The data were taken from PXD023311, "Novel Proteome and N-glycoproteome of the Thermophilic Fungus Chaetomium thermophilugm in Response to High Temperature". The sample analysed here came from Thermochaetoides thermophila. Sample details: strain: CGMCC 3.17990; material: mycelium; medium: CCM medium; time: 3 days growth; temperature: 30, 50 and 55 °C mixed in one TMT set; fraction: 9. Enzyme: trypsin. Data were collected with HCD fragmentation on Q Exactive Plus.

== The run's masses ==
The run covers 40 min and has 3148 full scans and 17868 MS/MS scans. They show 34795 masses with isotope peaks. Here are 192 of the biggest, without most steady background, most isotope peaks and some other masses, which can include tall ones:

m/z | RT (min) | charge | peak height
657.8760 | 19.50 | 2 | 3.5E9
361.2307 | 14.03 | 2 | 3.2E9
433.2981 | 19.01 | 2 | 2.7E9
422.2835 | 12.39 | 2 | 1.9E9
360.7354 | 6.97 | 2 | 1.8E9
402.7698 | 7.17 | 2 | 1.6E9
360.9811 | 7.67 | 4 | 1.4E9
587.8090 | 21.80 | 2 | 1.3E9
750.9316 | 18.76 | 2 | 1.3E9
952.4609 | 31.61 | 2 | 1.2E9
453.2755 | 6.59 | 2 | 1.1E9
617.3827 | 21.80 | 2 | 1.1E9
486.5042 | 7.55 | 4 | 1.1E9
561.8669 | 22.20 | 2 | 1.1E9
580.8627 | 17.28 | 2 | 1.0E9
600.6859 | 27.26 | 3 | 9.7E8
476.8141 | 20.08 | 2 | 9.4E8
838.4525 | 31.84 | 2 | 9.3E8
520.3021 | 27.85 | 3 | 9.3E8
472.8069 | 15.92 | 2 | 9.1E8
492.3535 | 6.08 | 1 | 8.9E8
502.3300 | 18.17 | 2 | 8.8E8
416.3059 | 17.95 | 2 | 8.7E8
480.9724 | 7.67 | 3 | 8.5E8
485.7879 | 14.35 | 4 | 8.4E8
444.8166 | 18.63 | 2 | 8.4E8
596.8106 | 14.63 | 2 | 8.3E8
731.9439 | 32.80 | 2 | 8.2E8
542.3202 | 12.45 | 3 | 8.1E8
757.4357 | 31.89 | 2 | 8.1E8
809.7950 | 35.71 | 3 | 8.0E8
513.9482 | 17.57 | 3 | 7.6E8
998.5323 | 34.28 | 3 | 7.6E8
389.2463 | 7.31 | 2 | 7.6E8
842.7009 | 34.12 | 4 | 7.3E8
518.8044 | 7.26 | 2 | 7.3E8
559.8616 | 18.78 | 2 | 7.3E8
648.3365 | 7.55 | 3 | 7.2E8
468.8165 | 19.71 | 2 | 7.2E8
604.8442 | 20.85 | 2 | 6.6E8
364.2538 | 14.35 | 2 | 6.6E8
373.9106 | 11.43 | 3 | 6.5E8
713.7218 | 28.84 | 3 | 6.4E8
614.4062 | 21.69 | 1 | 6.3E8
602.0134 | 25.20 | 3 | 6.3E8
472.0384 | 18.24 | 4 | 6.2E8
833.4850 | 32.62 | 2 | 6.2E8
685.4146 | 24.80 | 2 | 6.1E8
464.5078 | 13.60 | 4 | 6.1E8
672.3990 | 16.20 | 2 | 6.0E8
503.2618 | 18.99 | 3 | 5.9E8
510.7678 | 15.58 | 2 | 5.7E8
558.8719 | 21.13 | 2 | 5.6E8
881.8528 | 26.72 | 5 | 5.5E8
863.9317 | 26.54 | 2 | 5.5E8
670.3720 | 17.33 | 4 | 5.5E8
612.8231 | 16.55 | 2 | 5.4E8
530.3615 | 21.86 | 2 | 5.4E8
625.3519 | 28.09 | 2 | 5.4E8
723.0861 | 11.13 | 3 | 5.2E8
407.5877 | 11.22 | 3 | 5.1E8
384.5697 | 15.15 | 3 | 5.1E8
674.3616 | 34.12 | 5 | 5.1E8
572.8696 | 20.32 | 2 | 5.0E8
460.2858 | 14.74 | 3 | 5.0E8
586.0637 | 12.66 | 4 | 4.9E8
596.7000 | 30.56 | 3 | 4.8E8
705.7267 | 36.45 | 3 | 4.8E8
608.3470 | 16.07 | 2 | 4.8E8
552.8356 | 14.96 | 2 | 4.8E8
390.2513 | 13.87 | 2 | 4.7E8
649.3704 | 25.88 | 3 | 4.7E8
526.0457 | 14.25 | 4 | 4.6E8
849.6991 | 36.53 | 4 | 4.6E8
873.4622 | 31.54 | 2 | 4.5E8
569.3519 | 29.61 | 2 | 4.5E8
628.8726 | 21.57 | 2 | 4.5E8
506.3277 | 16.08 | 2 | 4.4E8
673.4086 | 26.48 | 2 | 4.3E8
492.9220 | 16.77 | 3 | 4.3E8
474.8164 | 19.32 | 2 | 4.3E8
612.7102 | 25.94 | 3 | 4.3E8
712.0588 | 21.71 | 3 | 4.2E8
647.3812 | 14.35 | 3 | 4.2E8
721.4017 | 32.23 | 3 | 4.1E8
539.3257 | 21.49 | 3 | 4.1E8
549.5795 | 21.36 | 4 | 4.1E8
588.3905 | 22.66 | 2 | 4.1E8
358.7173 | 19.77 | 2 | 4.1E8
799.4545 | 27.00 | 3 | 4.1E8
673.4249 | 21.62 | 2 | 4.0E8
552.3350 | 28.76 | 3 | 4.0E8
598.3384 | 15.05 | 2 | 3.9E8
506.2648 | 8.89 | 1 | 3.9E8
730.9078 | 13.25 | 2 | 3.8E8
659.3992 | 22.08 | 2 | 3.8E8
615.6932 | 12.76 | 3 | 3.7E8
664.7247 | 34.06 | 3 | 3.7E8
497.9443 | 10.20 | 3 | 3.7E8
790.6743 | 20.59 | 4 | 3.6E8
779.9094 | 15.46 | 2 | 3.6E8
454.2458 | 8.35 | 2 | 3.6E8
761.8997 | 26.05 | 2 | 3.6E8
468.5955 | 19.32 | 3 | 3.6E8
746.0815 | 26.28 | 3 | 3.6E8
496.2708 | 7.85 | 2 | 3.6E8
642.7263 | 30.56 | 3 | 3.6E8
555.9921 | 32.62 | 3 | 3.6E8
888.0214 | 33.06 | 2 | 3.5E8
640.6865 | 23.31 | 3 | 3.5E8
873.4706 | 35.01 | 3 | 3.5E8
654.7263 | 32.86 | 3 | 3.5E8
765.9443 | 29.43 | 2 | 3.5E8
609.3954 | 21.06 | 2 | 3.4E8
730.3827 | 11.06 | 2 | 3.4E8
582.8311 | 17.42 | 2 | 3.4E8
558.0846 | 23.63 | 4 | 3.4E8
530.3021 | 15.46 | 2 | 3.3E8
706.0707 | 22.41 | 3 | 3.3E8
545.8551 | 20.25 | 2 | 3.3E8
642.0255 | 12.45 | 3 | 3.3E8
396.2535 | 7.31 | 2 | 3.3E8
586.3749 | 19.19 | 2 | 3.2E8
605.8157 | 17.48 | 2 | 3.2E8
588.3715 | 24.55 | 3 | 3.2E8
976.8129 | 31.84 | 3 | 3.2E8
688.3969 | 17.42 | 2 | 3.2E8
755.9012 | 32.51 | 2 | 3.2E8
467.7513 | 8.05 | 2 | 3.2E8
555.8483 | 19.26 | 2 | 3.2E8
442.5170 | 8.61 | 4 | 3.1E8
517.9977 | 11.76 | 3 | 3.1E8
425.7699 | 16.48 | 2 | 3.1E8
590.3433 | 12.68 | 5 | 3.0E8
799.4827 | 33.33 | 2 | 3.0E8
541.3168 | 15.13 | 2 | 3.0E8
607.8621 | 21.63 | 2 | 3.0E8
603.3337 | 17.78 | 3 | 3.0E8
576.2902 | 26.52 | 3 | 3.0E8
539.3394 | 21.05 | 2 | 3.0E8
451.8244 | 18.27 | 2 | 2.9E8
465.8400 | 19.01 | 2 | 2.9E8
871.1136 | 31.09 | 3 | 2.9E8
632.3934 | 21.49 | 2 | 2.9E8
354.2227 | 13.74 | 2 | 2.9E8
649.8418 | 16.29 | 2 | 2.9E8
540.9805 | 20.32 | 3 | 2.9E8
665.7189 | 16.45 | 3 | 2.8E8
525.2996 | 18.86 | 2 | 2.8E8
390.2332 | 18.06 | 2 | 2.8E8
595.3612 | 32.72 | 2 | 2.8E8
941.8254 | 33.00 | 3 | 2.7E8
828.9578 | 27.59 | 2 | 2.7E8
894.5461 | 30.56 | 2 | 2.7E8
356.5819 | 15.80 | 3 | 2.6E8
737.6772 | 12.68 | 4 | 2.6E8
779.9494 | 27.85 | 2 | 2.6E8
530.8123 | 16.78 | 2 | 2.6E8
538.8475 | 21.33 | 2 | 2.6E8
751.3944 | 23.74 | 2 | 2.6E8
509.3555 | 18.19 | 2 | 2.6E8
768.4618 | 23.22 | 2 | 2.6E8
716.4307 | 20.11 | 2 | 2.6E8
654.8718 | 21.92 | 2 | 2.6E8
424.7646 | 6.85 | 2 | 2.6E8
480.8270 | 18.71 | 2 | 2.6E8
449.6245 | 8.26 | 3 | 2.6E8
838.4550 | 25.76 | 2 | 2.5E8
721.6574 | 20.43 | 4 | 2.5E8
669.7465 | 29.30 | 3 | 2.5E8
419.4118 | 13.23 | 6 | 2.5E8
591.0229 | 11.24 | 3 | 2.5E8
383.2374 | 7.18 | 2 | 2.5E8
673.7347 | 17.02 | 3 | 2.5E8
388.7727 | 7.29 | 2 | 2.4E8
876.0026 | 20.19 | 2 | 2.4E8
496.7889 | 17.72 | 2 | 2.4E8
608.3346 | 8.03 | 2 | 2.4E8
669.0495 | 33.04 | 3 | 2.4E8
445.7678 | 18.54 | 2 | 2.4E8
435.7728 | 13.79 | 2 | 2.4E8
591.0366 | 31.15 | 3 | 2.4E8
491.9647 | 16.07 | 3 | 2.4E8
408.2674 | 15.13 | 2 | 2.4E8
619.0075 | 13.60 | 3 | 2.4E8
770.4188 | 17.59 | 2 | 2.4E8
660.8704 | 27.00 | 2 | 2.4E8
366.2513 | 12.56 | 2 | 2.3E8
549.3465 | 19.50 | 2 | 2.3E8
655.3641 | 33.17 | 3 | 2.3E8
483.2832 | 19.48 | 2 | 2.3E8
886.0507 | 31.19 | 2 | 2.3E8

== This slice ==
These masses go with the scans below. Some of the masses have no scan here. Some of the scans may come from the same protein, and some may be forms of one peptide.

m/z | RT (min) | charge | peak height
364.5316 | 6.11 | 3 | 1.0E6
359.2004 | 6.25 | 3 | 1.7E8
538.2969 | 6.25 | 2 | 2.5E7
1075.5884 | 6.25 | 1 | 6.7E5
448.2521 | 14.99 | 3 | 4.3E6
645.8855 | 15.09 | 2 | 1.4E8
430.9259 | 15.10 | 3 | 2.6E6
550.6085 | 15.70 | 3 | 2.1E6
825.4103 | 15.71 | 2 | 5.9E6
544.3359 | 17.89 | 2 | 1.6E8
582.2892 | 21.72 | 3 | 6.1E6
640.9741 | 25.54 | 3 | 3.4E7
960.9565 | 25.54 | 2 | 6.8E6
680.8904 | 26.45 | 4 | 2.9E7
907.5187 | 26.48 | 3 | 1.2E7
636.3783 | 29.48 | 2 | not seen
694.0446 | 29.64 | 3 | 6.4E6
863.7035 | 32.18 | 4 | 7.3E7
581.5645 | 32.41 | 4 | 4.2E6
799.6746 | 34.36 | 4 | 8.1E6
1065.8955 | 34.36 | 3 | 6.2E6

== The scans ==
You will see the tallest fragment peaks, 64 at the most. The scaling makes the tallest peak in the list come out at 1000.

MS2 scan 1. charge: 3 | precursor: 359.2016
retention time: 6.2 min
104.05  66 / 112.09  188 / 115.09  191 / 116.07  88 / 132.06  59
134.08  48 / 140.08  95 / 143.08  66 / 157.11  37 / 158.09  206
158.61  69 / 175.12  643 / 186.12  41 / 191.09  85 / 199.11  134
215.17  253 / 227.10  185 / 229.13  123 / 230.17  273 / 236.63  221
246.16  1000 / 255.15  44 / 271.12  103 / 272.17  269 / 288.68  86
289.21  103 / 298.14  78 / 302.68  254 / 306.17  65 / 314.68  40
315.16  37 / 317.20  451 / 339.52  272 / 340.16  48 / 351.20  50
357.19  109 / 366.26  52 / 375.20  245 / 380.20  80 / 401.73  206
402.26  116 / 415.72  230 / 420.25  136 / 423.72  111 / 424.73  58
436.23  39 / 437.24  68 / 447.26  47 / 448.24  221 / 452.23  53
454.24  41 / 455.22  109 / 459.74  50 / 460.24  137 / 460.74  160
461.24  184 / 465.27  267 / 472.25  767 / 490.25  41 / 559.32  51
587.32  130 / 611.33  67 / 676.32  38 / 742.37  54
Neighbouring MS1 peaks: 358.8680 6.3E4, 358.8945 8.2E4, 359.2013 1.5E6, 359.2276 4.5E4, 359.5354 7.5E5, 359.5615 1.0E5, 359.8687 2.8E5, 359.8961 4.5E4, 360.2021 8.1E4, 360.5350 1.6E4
Top hit: [+229.1629]-SMRPEAR (0.99)
What each peak is: imm(M) (104.05); imm(R-NH3) (112.09); y1-H2O (157.11); y1-NH3 (158.09); y1 (175.12); internal-PE-CO (199.11); internal-PE (227.10); y2-NH3 (229.13); intact tag (230.17); y4 2+ (236.63); y2 (246.16); a1 (289.21); internal-PEA (298.14); b3 2+ (302.68); y5-NH3 2+ (306.17); y5 2+ (314.68); b1 (317.20); b4 2+ (351.20); y3-H2O (357.19); y3 (375.20); y6 2+ (380.20); b5 2+ (415.72); a2 (420.25); b2 (448.24); y4-H2O (454.24); y4-NH3 (455.22); y4 (472.25); b3-NH3 (587.32); y5-NH3 (611.33); y6-NH3 (742.37)

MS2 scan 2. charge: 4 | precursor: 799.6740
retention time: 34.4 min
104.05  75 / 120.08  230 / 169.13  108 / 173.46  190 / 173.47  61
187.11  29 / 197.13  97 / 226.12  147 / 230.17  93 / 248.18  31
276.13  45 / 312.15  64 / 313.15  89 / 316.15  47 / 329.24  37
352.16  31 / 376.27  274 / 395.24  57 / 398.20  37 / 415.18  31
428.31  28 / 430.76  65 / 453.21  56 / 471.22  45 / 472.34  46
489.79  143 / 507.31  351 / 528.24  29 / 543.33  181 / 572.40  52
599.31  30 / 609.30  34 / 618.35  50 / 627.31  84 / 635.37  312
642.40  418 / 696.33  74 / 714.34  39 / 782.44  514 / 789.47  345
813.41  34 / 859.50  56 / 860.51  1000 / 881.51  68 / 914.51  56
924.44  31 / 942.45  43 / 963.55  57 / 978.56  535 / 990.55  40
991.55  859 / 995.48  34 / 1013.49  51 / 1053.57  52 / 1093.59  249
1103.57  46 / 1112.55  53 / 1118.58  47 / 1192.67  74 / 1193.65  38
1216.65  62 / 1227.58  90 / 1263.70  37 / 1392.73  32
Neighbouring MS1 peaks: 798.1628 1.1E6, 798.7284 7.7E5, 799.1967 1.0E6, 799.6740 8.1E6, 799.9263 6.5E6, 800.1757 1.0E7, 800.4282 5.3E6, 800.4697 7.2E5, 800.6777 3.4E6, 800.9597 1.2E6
Top hit: [+229.1629]-VVDVFAMPQSGTGVSVEAVDPVFQMK[+229.1629] (0.99)
What each peak is: imm(M) (104.05); imm(F) (120.08); internal-PV-CO (169.13); internal-VS (187.11); internal-PV (197.13); internal-PQ (226.12); intact tag (230.17); internal-FQ (276.13); internal-VDP (312.15); internal-PQS (313.15); internal-SVE (316.15); b1 (329.24); y1 (376.27); internal-EAVD (415.18); b2 (428.31); internal-PQSGT (471.22); y6 2+ (489.79); y2 (507.31); internal-PQSGTG (528.24); b3 (543.33); y3-NH3 (618.35); y3 (635.37); b4 (642.40); y4 (782.44); b5 (789.47); b6 (860.51); y5 (881.51); a7 (963.55); y6 (978.56); b7 (991.55); y7 (1093.59); y8 (1192.67); b9 (1216.65); y9 (1263.70); y10 (1392.73)

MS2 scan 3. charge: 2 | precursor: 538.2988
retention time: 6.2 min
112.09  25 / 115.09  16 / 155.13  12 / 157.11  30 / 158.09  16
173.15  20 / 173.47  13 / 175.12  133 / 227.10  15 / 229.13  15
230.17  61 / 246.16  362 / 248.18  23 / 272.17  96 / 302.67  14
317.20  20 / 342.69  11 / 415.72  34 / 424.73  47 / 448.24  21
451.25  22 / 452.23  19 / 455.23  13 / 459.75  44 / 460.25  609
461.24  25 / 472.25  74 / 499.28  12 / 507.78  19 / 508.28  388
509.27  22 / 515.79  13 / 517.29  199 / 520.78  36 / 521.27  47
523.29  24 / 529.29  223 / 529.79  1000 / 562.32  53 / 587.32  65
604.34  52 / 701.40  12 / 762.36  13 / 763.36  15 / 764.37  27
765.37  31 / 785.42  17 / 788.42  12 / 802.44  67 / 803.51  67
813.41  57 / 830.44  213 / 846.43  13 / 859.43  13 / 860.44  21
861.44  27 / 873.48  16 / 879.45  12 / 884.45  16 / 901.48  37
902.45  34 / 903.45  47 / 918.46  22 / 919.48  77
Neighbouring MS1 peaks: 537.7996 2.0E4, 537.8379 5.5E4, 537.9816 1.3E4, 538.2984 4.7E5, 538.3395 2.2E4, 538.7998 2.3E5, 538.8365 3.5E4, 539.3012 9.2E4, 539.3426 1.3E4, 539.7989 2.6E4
The same neutral mass as scan 1, in a different charge state and at about the same time. Shared peaks include that scan's b1, b2, b5 2+, y1, y2 and y4.
Top hit: [+229.1629]-SMRPEAR (0.99)
What each peak is: imm(R-NH3) (112.09); y1-H2O (157.11); y1-NH3 (158.09); y1 (175.12); internal-PE (227.10); y2-NH3 (229.13); intact tag (230.17); y2 (246.16); b1 (317.20); b4-NH3 2+ (342.69); b5 2+ (415.72); b2 (448.24); b6 2+ (451.25); y4-NH3 (455.23); y4 (472.25); precursor-H2O 2+ (529.29); precursor-NH3 2+ (529.79); b3-NH3 (587.32); b3 (604.34); b4 (701.40); a5 (802.44); b5-NH3 (813.41); b5 (830.44); a6 (873.48); b6-NH3 (884.45); b6 (901.48)

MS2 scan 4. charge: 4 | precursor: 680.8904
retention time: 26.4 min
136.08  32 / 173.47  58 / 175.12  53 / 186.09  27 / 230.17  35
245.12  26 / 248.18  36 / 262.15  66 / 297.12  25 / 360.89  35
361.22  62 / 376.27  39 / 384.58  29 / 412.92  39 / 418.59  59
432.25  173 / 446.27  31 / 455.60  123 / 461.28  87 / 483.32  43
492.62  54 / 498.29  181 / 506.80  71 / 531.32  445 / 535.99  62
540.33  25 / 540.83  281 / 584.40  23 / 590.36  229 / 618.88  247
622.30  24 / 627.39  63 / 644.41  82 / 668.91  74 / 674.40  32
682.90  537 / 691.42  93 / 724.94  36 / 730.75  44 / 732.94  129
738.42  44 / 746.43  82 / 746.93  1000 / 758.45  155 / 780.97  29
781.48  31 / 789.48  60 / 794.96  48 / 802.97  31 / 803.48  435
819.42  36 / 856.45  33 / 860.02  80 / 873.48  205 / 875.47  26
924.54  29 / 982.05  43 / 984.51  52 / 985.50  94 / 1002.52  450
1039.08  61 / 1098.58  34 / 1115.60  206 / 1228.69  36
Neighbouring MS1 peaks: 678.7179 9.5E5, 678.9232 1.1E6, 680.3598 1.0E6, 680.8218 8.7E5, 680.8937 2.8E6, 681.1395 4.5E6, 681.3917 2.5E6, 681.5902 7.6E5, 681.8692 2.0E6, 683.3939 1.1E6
Top hit: [+229.1629]-K[+229.1629]HLQDVGQQLIEDNIVAVSR (0.99)
What each peak is: y1 (175.12); internal-GQ (186.09); intact tag (230.17); y2-NH3 (245.12); y2 (262.15); b5 3+ (360.89); y3 (361.22); b7 3+ (412.92); y4 (432.25); b8 3+ (455.60); b4 2+ (483.32); b9 3+ (498.29); y5 (531.32); b10 3+ (535.99); b5 2+ (540.83); b6 2+ (590.36); b7 2+ (618.88); y6 (644.41); b8 2+ (682.90); b15 3+ (730.75); b9-NH3 2+ (738.42); b9 2+ (746.93); y7 (758.45); b10-NH3 2+ (794.96); b10 2+ (803.48); y8-NH3 (856.45); b11 2+ (860.02); y8 (873.48); b12 2+ (924.54); b13 2+ (982.05); y9-H2O (984.51); y9-NH3 (985.50); y9 (1002.52); b14 2+ (1039.08); y10-NH3 (1098.58); y10 (1115.60); y11 (1228.69)

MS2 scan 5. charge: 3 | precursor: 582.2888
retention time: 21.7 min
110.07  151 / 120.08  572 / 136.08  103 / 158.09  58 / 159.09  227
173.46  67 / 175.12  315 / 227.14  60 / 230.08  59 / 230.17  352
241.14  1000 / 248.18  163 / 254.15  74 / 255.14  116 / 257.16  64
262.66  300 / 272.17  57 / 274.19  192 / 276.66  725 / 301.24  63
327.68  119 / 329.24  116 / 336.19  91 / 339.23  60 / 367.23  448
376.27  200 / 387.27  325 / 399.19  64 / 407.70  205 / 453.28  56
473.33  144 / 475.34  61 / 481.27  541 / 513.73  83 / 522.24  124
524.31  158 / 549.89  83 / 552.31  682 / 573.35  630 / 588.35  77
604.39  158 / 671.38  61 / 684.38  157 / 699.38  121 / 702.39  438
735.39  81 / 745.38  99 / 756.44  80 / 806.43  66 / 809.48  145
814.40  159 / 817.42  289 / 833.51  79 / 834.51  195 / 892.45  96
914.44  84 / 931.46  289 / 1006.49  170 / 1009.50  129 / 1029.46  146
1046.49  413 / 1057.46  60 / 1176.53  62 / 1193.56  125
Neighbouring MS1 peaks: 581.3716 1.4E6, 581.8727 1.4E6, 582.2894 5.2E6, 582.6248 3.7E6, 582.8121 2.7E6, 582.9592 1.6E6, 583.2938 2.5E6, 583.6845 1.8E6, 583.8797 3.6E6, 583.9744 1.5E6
Top hit: [+229.1629]-HNAFDNDEWIVR (0.99)
What each peak is: imm(H) (110.07); imm(F) (120.08); y1-NH3 (158.09); imm(W) (159.09); y1 (175.12); internal-DN (230.08); intact tag (230.17); b2 2+ (241.14); y2-NH3 (257.16); y2 (274.19); b3 2+ (276.66); a1 (339.23); b1 (367.23); y3 (387.27); b5-NH3 2+ (399.19); b5 2+ (407.70); a2 (453.28); b2 (481.27); b7-NH3 2+ (513.73); b7 2+ (522.24); a3 (524.31); b3 (552.31); y4 (573.35); a4 (671.38); y5-H2O (684.38); b4 (699.38); y5 (702.39); b5 (814.40); y6 (817.42); y7-NH3 (914.44); y7 (931.46); y8-NH3 (1029.46); y8 (1046.49); y9-NH3 (1176.53); y9 (1193.56)

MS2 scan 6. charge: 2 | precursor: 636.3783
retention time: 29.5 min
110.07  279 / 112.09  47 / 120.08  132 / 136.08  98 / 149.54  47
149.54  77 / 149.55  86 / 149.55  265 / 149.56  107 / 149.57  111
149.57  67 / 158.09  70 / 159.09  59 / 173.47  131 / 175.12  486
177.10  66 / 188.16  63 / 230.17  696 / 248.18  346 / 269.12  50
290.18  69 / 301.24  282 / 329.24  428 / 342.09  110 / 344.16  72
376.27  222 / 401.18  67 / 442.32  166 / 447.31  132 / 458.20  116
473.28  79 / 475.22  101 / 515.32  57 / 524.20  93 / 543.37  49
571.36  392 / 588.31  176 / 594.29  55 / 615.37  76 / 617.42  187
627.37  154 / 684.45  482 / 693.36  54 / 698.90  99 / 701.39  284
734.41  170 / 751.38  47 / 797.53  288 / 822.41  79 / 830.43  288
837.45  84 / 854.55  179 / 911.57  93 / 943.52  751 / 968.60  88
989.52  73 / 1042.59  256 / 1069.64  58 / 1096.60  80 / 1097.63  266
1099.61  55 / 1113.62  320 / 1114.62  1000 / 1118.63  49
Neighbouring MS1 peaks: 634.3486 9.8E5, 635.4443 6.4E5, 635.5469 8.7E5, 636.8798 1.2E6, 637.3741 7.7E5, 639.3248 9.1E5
Top hit: [+229.1629]-VLELLGGGER (0.99)
What each peak is: imm(R-NH3) (112.09); y1-NH3 (158.09); y1 (175.12); intact tag (230.17); a1 (301.24); b1 (329.24); y3-NH3 (344.16); y4-NH3 (401.18); b2 (442.32); y5-NH3 (458.20); y5 (475.22); a3 (543.37); b3 (571.36); y6 (588.31); precursor-H2O 2+ (627.37); b4 (684.45); y7 (701.39); b5 (797.53); y8 (830.43); b6 (854.55); b7 (911.57); y9 (943.52); b8 (968.60); a9 (1069.64); b9 (1097.63)

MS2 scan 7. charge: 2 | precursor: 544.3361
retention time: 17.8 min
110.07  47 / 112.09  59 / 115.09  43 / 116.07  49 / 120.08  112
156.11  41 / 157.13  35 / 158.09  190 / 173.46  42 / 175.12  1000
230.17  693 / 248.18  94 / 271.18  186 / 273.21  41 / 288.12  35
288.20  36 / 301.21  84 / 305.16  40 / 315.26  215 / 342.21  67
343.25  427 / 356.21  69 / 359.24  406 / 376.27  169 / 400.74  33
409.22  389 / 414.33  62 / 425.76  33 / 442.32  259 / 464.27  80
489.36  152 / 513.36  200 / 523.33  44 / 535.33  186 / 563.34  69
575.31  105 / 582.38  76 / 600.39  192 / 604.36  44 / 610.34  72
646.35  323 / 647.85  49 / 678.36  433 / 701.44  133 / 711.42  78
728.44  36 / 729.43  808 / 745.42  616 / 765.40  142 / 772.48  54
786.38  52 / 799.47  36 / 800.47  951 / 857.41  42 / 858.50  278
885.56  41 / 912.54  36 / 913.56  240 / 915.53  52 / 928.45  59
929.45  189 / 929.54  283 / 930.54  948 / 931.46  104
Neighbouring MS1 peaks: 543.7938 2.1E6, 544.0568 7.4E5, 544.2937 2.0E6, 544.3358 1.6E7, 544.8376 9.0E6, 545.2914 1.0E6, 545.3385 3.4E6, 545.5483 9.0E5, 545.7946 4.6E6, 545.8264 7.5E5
Top hit: [+229.1629]-LVASEALR (0.99)
What each peak is: imm(R-NH3) (112.09); y1-NH3 (158.09); y1 (175.12); intact tag (230.17); y2-NH3 (271.18); internal-ASE (288.12); y2 (288.20); a1 (315.26); y3-NH3 (342.21); b1 (343.25); y3 (359.24); a2 (414.33); b2 (442.32); b3 (513.36); precursor-H2O 2+ (535.33); y5 (575.31); b4-H2O (582.38); b4 (600.39); y6 (646.35); a5 (701.44); b5-H2O (711.42); b5 (729.43); y7 (745.42); a6 (772.48); b6 (800.47); a7 (885.56); b7 (913.56)

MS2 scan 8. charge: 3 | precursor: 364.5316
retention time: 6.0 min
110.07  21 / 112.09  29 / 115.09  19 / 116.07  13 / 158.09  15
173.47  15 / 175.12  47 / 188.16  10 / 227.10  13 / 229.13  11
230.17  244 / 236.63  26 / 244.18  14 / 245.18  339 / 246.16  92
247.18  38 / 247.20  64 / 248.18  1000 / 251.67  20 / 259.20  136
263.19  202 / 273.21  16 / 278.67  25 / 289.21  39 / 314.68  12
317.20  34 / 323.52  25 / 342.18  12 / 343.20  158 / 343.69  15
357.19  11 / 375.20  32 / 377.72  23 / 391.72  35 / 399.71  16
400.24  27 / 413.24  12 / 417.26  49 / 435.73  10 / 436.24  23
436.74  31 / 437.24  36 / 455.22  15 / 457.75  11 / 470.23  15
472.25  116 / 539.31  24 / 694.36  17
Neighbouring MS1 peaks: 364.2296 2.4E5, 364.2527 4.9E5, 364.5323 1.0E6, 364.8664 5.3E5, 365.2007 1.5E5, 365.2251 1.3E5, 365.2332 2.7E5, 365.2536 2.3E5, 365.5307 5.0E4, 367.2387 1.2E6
Compared with scan 3, this peptide measures about 15.99 Da heavier. Shared peaks include scan 3's b1, y1, y2 and y4.
Top hit: [+229.1629]-SM[+15.9949]RPEAR (0.90)
What each peak is: imm(R-NH3) (112.09); y1-NH3 (158.09); y1 (175.12); y2-NH3 (229.13); intact tag (230.17); y4 2+ (236.63); y2 (246.16); a1 (289.21); y5 2+ (314.68); b1 (317.20); precursor-CH4SO 3+ (343.20); y3-H2O (357.19); y3 (375.20); b2-CH4SO (400.24); a2 (436.24); y4-NH3 (455.22); y4 (472.25)

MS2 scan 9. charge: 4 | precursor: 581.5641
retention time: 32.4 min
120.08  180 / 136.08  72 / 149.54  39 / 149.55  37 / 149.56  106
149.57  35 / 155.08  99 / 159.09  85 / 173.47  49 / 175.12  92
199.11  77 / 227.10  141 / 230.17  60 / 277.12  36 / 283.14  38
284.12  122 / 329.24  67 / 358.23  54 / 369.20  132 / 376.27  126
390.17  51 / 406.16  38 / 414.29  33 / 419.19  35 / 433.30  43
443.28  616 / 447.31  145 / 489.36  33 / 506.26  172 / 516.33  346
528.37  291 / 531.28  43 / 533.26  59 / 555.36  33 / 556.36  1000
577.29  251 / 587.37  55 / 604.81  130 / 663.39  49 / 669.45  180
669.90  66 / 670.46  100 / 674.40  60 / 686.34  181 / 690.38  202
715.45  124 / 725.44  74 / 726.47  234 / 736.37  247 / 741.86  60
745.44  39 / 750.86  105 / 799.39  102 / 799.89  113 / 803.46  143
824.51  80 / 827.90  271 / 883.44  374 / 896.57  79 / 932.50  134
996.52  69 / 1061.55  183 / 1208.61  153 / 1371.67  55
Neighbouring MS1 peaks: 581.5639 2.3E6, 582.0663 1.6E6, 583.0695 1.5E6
Top hit: [+229.1629]-VNILGPEYFEELLAHH[+57.0215]R (0.70)
What each peak is: imm(F) (120.08); imm(Y) (136.08); internal-GP (155.08); y1 (175.12); internal-PE-CO (199.11); internal-PE (227.10); intact tag (230.17); internal-FE (277.12); internal-GPE (284.12); b1 (329.24); y2 (369.20); internal-PEY (390.17); internal-FEE (406.16); b2 (443.28); y3 (506.26); a3 (528.37); y8 2+ (531.28); y12 3+ (533.26); b3 (556.36); y4 (577.29); y9 2+ (604.81); b4 (669.45); y10 2+ (686.34); y5 (690.38); b5 (726.47); y11-H2O 2+ (741.86); y11 2+ (750.86); y12 2+ (799.39); y12 2+ iso1 (799.89); y6 (803.46); y13 2+ (827.90); y7 (932.50); y8 (1061.55); y9 (1208.61); y10 (1371.67)

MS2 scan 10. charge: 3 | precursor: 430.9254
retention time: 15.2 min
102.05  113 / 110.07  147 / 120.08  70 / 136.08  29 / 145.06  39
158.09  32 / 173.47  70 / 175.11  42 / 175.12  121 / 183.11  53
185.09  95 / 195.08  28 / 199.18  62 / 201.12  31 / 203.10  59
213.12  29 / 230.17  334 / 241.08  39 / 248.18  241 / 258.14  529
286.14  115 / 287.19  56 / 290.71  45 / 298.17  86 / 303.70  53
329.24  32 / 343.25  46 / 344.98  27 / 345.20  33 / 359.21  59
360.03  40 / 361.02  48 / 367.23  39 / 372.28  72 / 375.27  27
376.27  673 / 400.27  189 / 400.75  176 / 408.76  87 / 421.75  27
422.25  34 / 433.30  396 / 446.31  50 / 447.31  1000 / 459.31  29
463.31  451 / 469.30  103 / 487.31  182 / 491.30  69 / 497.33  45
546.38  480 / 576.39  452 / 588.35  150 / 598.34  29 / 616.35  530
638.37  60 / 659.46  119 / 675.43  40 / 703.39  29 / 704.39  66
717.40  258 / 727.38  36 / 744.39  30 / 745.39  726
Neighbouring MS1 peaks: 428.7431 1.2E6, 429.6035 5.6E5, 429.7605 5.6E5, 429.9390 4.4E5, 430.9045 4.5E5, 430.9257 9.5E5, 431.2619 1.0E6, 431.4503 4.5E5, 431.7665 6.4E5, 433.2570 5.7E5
Top hit: [+229.1629]-GISEEVAK[+229.1629] (0.99)
What each peak is: imm(E) (102.05); internal-IS-H2O (183.11); internal-IS (201.12); intact tag (230.17); b1 (287.19); a2 (372.28); y1 (376.27); b2 (400.27); y2 (447.31); a3 (459.31); b3-H2O (469.30); b3 (487.31); y3 (546.38); a4 (588.35); b4-H2O (598.34); b4 (616.35); y4 (675.43); a5 (717.40); b5-H2O (727.38); b5 (745.39)

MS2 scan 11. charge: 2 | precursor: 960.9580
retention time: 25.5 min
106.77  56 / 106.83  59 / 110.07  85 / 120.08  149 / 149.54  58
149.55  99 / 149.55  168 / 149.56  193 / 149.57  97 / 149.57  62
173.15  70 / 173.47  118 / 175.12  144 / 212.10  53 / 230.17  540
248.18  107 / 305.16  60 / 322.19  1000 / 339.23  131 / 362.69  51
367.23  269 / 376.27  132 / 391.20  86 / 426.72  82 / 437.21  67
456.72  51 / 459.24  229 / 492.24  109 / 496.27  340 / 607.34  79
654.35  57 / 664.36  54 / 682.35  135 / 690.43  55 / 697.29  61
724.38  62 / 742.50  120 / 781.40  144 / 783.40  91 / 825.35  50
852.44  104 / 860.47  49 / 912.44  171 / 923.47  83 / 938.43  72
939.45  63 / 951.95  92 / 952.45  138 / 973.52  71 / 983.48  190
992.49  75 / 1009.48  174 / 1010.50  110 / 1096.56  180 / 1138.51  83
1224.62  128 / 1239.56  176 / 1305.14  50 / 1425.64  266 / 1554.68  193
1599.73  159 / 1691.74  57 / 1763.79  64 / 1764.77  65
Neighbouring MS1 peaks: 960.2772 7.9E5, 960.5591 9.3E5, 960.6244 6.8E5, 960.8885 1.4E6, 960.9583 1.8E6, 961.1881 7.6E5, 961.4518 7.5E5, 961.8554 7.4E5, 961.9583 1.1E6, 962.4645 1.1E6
Top hit: [+229.1629]-HEWTEALQMEDFR (0.99)
What each peak is: imm(H) (110.07); imm(F) (120.08); y1 (175.12); intact tag (230.17); y2-NH3 (305.16); y2 (322.19); a1 (339.23); b1 (367.23); y3 (437.21); b6 2+ (492.24); b2 (496.27); a3 (654.35); b3 (682.35); y5 (697.29); b4 (783.40); y6 (825.35); b5 (912.44); y7 (938.43); precursor-H2O 2+ (951.95); precursor-NH3 2+ (952.45); b6 (983.48); y8 (1009.48); b7 (1096.56); y9 (1138.51); b8 (1224.62); y10 (1239.56); y11 (1425.64); y12 (1554.68); b11 (1599.73)

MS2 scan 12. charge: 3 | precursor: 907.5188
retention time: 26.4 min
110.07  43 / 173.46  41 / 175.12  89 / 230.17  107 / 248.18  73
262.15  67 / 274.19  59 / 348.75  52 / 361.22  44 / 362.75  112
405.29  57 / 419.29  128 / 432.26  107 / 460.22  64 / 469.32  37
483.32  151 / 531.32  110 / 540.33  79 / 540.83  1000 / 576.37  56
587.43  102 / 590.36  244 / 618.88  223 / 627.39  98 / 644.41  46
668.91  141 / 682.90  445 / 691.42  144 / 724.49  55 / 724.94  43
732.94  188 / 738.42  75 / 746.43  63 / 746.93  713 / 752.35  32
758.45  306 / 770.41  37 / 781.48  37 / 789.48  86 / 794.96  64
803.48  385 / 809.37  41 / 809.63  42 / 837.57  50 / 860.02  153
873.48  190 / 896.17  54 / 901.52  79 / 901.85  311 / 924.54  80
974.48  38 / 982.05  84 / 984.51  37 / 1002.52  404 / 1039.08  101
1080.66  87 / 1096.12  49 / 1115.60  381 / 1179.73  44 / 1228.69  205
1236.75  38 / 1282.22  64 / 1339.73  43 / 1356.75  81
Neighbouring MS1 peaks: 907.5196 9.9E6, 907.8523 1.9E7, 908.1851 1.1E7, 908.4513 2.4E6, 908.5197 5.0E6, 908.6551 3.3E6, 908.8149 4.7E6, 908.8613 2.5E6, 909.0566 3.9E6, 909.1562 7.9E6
Same neutral mass as scan 4, in a different charge state and at about the same time. The peaks in common include that scan's y4, y5, y6, y7, y8, y9, y10 and y11.
Top hit: [+229.1629]-K[+229.1629]HLQDVGQQLIEDNIVAVSR (0.99)
What each peak is: imm(H) (110.07); y1 (175.12); intact tag (230.17); y2 (262.15); y3 (361.22); b2 2+ (362.75); b3 2+ (419.29); y4 (432.26); b4 2+ (483.32); y5 (531.32); b5 2+ (540.83); b1 (587.43); b6 2+ (590.36); b7 2+ (618.88); y6 (644.41); b8 2+ (682.90); b2 (724.49); b9-NH3 2+ (738.42); b9 2+ (746.93); y7 (758.45); b10-NH3 2+ (794.96); b10 2+ (803.48); b3 (837.57); b11 2+ (860.02); y8 (873.48); precursor-H2O 3+ (901.52); precursor-NH3 3+ (901.85); b12 2+ (924.54); b13 2+ (982.05); y9-H2O (984.51); y9 (1002.52); b14 2+ (1039.08); b5 (1080.66); y10 (1115.60); b6 (1179.73); y11 (1228.69); b7 (1236.75); y12-NH3 (1339.73); y12 (1356.75)

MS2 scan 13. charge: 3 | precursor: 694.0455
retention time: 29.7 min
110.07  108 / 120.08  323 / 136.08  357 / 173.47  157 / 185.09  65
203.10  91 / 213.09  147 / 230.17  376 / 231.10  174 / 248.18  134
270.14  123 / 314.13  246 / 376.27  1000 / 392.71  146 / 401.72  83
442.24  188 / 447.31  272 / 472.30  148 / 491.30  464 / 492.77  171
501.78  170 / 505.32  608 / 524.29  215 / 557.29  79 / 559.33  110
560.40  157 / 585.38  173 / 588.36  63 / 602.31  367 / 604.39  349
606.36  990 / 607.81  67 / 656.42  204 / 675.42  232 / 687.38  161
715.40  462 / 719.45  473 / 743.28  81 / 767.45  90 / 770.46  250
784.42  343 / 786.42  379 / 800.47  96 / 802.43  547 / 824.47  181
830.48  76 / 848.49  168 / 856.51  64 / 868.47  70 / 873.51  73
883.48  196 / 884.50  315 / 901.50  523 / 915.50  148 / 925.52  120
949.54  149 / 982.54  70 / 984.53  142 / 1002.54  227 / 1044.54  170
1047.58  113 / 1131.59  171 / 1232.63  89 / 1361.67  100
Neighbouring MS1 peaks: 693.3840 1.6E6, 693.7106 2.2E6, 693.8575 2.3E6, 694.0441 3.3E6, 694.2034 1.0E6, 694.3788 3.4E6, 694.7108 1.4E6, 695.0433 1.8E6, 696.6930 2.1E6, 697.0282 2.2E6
Top hit: [+229.1629]-GWEISVTETELTEK[+229.1629] (0.99)
What each peak is: internal-TE-CO (203.10); internal-TE-H2O (213.09); intact tag (230.17); internal-TE (231.10); y1 (376.27); y2 (505.32); y3-H2O (588.36); b3 (602.31); y3 (606.36); b4 (715.40); y4 (719.45); b5-H2O (784.42); b5 (802.43); y5-H2O (830.48); y5 (848.49); b6-H2O (883.48); b6 (901.50); y6 (949.54); b7-H2O (984.53); b7 (1002.54); b8 (1131.59); b9 (1232.63); b10 (1361.67)

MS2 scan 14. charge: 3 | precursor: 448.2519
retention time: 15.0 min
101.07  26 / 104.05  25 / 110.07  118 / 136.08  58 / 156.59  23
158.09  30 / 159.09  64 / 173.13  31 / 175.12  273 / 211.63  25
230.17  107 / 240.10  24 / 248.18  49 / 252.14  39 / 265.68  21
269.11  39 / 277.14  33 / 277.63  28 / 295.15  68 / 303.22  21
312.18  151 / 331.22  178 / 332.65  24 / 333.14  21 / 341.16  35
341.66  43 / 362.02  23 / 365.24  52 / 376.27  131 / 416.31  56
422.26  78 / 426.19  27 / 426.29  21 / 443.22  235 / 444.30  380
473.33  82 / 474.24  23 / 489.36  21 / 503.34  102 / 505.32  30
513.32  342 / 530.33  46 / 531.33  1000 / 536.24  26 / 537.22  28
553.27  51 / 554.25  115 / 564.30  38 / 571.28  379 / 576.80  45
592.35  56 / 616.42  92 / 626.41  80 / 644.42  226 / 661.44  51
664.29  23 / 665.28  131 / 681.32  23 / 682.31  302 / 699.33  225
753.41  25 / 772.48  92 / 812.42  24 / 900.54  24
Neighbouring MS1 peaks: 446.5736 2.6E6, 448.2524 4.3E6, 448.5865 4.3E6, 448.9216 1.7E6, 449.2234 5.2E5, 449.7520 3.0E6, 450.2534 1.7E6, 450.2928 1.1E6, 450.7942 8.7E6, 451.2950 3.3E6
Top hit: [+229.1629]-TLSLQQMHR (0.99)
What each peak is: imm(Q) (101.07); imm(M) (104.05); imm(H) (110.07); y2 2+ (156.59); y1-NH3 (158.09); y1 (175.12); intact tag (230.17); internal-MH (269.11); y4-NH3 2+ (277.63); y2-NH3 (295.15); a1 (303.22); y2 (312.18); b1 (331.22); y5-NH3 2+ (341.66); a2 (416.31); y3-NH3 (426.19); b2-H2O (426.29); y3 (443.22); b2 (444.30); a3 (503.34); b3-H2O (513.32); b3 (531.33); y4-H2O (553.27); y4-NH3 (554.25); y4 (571.28); a4 (616.42); b4-H2O (626.41); b4 (644.42); y5-NH3 (682.31); y5 (699.33); b5 (772.48); y6 (812.42); b6 (900.54)

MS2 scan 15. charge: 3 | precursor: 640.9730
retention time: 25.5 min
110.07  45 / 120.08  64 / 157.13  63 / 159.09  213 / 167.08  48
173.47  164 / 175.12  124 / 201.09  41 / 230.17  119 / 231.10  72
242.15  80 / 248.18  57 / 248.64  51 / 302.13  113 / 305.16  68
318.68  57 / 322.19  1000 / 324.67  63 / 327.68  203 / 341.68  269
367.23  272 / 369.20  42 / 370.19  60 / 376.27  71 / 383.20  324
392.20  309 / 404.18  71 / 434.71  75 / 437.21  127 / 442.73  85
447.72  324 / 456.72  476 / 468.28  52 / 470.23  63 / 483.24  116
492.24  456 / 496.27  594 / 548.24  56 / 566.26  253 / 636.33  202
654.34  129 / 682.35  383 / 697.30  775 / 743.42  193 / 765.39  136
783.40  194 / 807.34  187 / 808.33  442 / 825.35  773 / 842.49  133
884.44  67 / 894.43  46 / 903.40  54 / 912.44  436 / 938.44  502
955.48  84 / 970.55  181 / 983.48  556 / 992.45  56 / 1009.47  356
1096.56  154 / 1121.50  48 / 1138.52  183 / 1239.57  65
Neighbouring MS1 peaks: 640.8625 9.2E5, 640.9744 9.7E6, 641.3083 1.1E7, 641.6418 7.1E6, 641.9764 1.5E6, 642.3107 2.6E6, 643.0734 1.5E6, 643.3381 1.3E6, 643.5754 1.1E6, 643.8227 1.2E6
Same neutral mass as scan 11, in a different charge state and at about the same time. Shared peaks include that scan's y2, y3, y5, y6, y7, y8, y9 and y10.
Top hit: [+229.1629]-HEWTEALQMEDFR (0.99)
What each peak is: imm(H) (110.07); imm(F) (120.08); imm(W) (159.09); y1 (175.12); internal-EA (201.09); intact tag (230.17); internal-TE (231.10); internal-LQ (242.15); b2 2+ (248.64); internal-TEA (302.13); y2-NH3 (305.16); y2 (322.19); b3 2+ (341.68); b1 (367.23); b4-H2O 2+ (383.20); b4 2+ (392.20); y6-H2O 2+ (404.18); y3 (437.21); b5-H2O 2+ (447.72); b5 2+ (456.72); a2 (468.28); b6-H2O 2+ (483.24); b6 2+ (492.24); b2 (496.27); y4-H2O (548.24); y4 (566.26); b3 (682.35); y5 (697.30); b4-H2O (765.39); b4 (783.40); y6-H2O (807.34); y6-NH3 (808.33); y6 (825.35); a5 (884.44); b5-H2O (894.43); b5 (912.44); y7 (938.44); a6 (955.48); b6 (983.48); y8-NH3 (992.45); y8 (1009.47); b7 (1096.56); y9-NH3 (1121.50); y9 (1138.52); y10 (1239.57)

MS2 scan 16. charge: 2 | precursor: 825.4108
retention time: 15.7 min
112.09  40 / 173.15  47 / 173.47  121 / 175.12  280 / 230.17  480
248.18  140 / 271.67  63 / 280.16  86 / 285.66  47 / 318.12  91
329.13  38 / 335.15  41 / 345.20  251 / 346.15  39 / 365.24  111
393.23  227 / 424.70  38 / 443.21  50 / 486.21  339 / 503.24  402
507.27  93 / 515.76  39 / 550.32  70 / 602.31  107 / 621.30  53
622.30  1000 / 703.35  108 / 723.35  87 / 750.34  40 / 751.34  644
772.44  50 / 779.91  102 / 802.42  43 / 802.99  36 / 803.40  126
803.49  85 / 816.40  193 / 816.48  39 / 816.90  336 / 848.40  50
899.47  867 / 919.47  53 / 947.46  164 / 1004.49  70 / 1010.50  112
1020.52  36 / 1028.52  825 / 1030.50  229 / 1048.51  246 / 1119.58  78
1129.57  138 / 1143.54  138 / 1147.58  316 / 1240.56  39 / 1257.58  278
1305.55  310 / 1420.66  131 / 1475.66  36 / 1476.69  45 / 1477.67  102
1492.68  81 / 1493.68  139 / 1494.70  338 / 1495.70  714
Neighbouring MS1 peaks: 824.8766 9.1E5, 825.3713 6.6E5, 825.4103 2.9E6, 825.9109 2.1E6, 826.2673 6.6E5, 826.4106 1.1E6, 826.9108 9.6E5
Top hit: [+229.1629]-YNDEPVTVPAC[+57.0215]R (0.99)
What each peak is: imm(R-NH3) (112.09); y1 (175.12); intact tag (230.17); y2-NH3 (318.12); internal-PAC[+57.0215] (329.13); y2 (335.15); a1 (365.24); b1 (393.23); y4-NH3 (486.21); y4 (503.24); b2 (507.27); y5 (602.31); b3 (622.30); y6 (703.35); a4 (723.35); b4 (751.34); y7 (802.42); precursor-H2O 2+ (816.40); precursor-NH3 2+ (816.90); b5 (848.40); y8 (899.47); a6 (919.47); b6 (947.46); y9-H2O (1010.50); a7 (1020.52); y9 (1028.52); b7-H2O (1030.50); b7 (1048.51); a8 (1119.58); b8-H2O (1129.57); y10 (1143.54); b8 (1147.58); y11-NH3 (1240.56); y11 (1257.58)

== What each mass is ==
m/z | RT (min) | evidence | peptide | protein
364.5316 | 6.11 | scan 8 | [+229.1629]-SM[+15.9949]RPEAR | 60S ribosomal protein L24-like protein (G0S1P9)
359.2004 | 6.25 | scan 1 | [+229.1629]-SMRPEAR | 60S ribosomal protein L24-like protein (G0S1P9)
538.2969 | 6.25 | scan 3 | [+229.1629]-SMRPEAR | 60S ribosomal protein L24-like protein (G0S1P9)
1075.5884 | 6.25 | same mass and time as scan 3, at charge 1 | [+229.1629]-SMRPEAR | 60S ribosomal protein L24-like protein (G0S1P9)
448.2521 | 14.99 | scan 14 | [+229.1629]-TLSLQQMHR | Glutamine amidotransferase domain-containing protein (G0S6Z5)
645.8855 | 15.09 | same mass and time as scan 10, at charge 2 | [+229.1629]-GISEEVAK[+229.1629] | 60S ribosomal protein L24-like protein (G0S1P9)
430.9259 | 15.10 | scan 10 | [+229.1629]-GISEEVAK[+229.1629] | 60S ribosomal protein L24-like protein (G0S1P9)
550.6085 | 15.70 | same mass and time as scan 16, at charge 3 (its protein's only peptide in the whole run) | [+229.1629]-YNDEPVTVPAC[+57.0215]R | 3-phytase (G0SHG8) (rests on one peptide)
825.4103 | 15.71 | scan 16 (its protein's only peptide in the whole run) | [+229.1629]-YNDEPVTVPAC[+57.0215]R | 3-phytase (G0SHG8) (rests on one peptide)
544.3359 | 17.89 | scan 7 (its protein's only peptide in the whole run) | [+229.1629]-LVASEALR | Acetolactate synthase small subunit-like protein (G0S046) (rests on one peptide)
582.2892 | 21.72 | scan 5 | [+229.1629]-HNAFDNDEWIVR | Glutamine amidotransferase domain-containing protein (G0S6Z5)
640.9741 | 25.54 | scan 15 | [+229.1629]-HEWTEALQMEDFR | 26S proteasome regulatory subunit rpn11-like protein (G0SC18)
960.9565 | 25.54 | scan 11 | [+229.1629]-HEWTEALQMEDFR | 26S proteasome regulatory subunit rpn11-like protein (G0SC18)
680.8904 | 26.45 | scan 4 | [+229.1629]-K[+229.1629]HLQDVGQQLIEDNIVAVSR | 26S proteasome regulatory subunit rpn11-like protein (G0SC18)
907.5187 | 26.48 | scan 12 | [+229.1629]-K[+229.1629]HLQDVGQQLIEDNIVAVSR | 26S proteasome regulatory subunit rpn11-like protein (G0SC18)
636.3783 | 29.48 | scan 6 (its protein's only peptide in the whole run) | [+229.1629]-VLELLGGGER | Tetratricopeptide repeat domain-containing protein (G0S484) (rests on one peptide)
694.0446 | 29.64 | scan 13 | [+229.1629]-GWEISVTETELTEK[+229.1629] | Glutamine amidotransferase domain-containing protein (G0S6Z5)
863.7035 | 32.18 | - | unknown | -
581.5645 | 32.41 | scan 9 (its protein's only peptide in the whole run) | [+229.1629]-VNILGPEYFEELLAHH[+57.0215]R (uncertain) | Acetolactate synthase small subunit-like protein (G0S046), if the peptide is right (rests on one peptide)
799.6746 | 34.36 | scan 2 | [+229.1629]-VVDVFAMPQSGTGVSVEAVDPVFQMK[+229.1629] | 26S proteasome regulatory subunit rpn11-like protein (G0SC18)
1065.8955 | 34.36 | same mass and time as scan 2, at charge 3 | [+229.1629]-VVDVFAMPQSGTGVSVEAVDPVFQMK[+229.1629] | 26S proteasome regulatory subunit rpn11-like protein (G0SC18)

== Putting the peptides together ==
- Scans 1, 3, 8 and 10: 2 peptides of 60S ribosomal protein L24-like protein (CTHT_0014380, G0S1P9, Chaetomium thermophilum). These scans cover residues 106-113 and 139-145 of its 205 residues.
- Scans 2, 4, 11, 12 and 15: 3 peptides of 26S proteasome regulatory subunit rpn11-like protein (CTHT_0055580, G0SC18, Chaetomium thermophilum). These scans cover residues 72-97, 226-238 and 285-304 of its 337 residues.
- Scans 5, 13 and 14: 3 peptides of Glutamine amidotransferase domain-containing protein (CTHT_0035590, G0S6Z5, Chaetomium thermophilum). These scans cover residues 77-88, 129-142 and 152-160 of its 249 residues.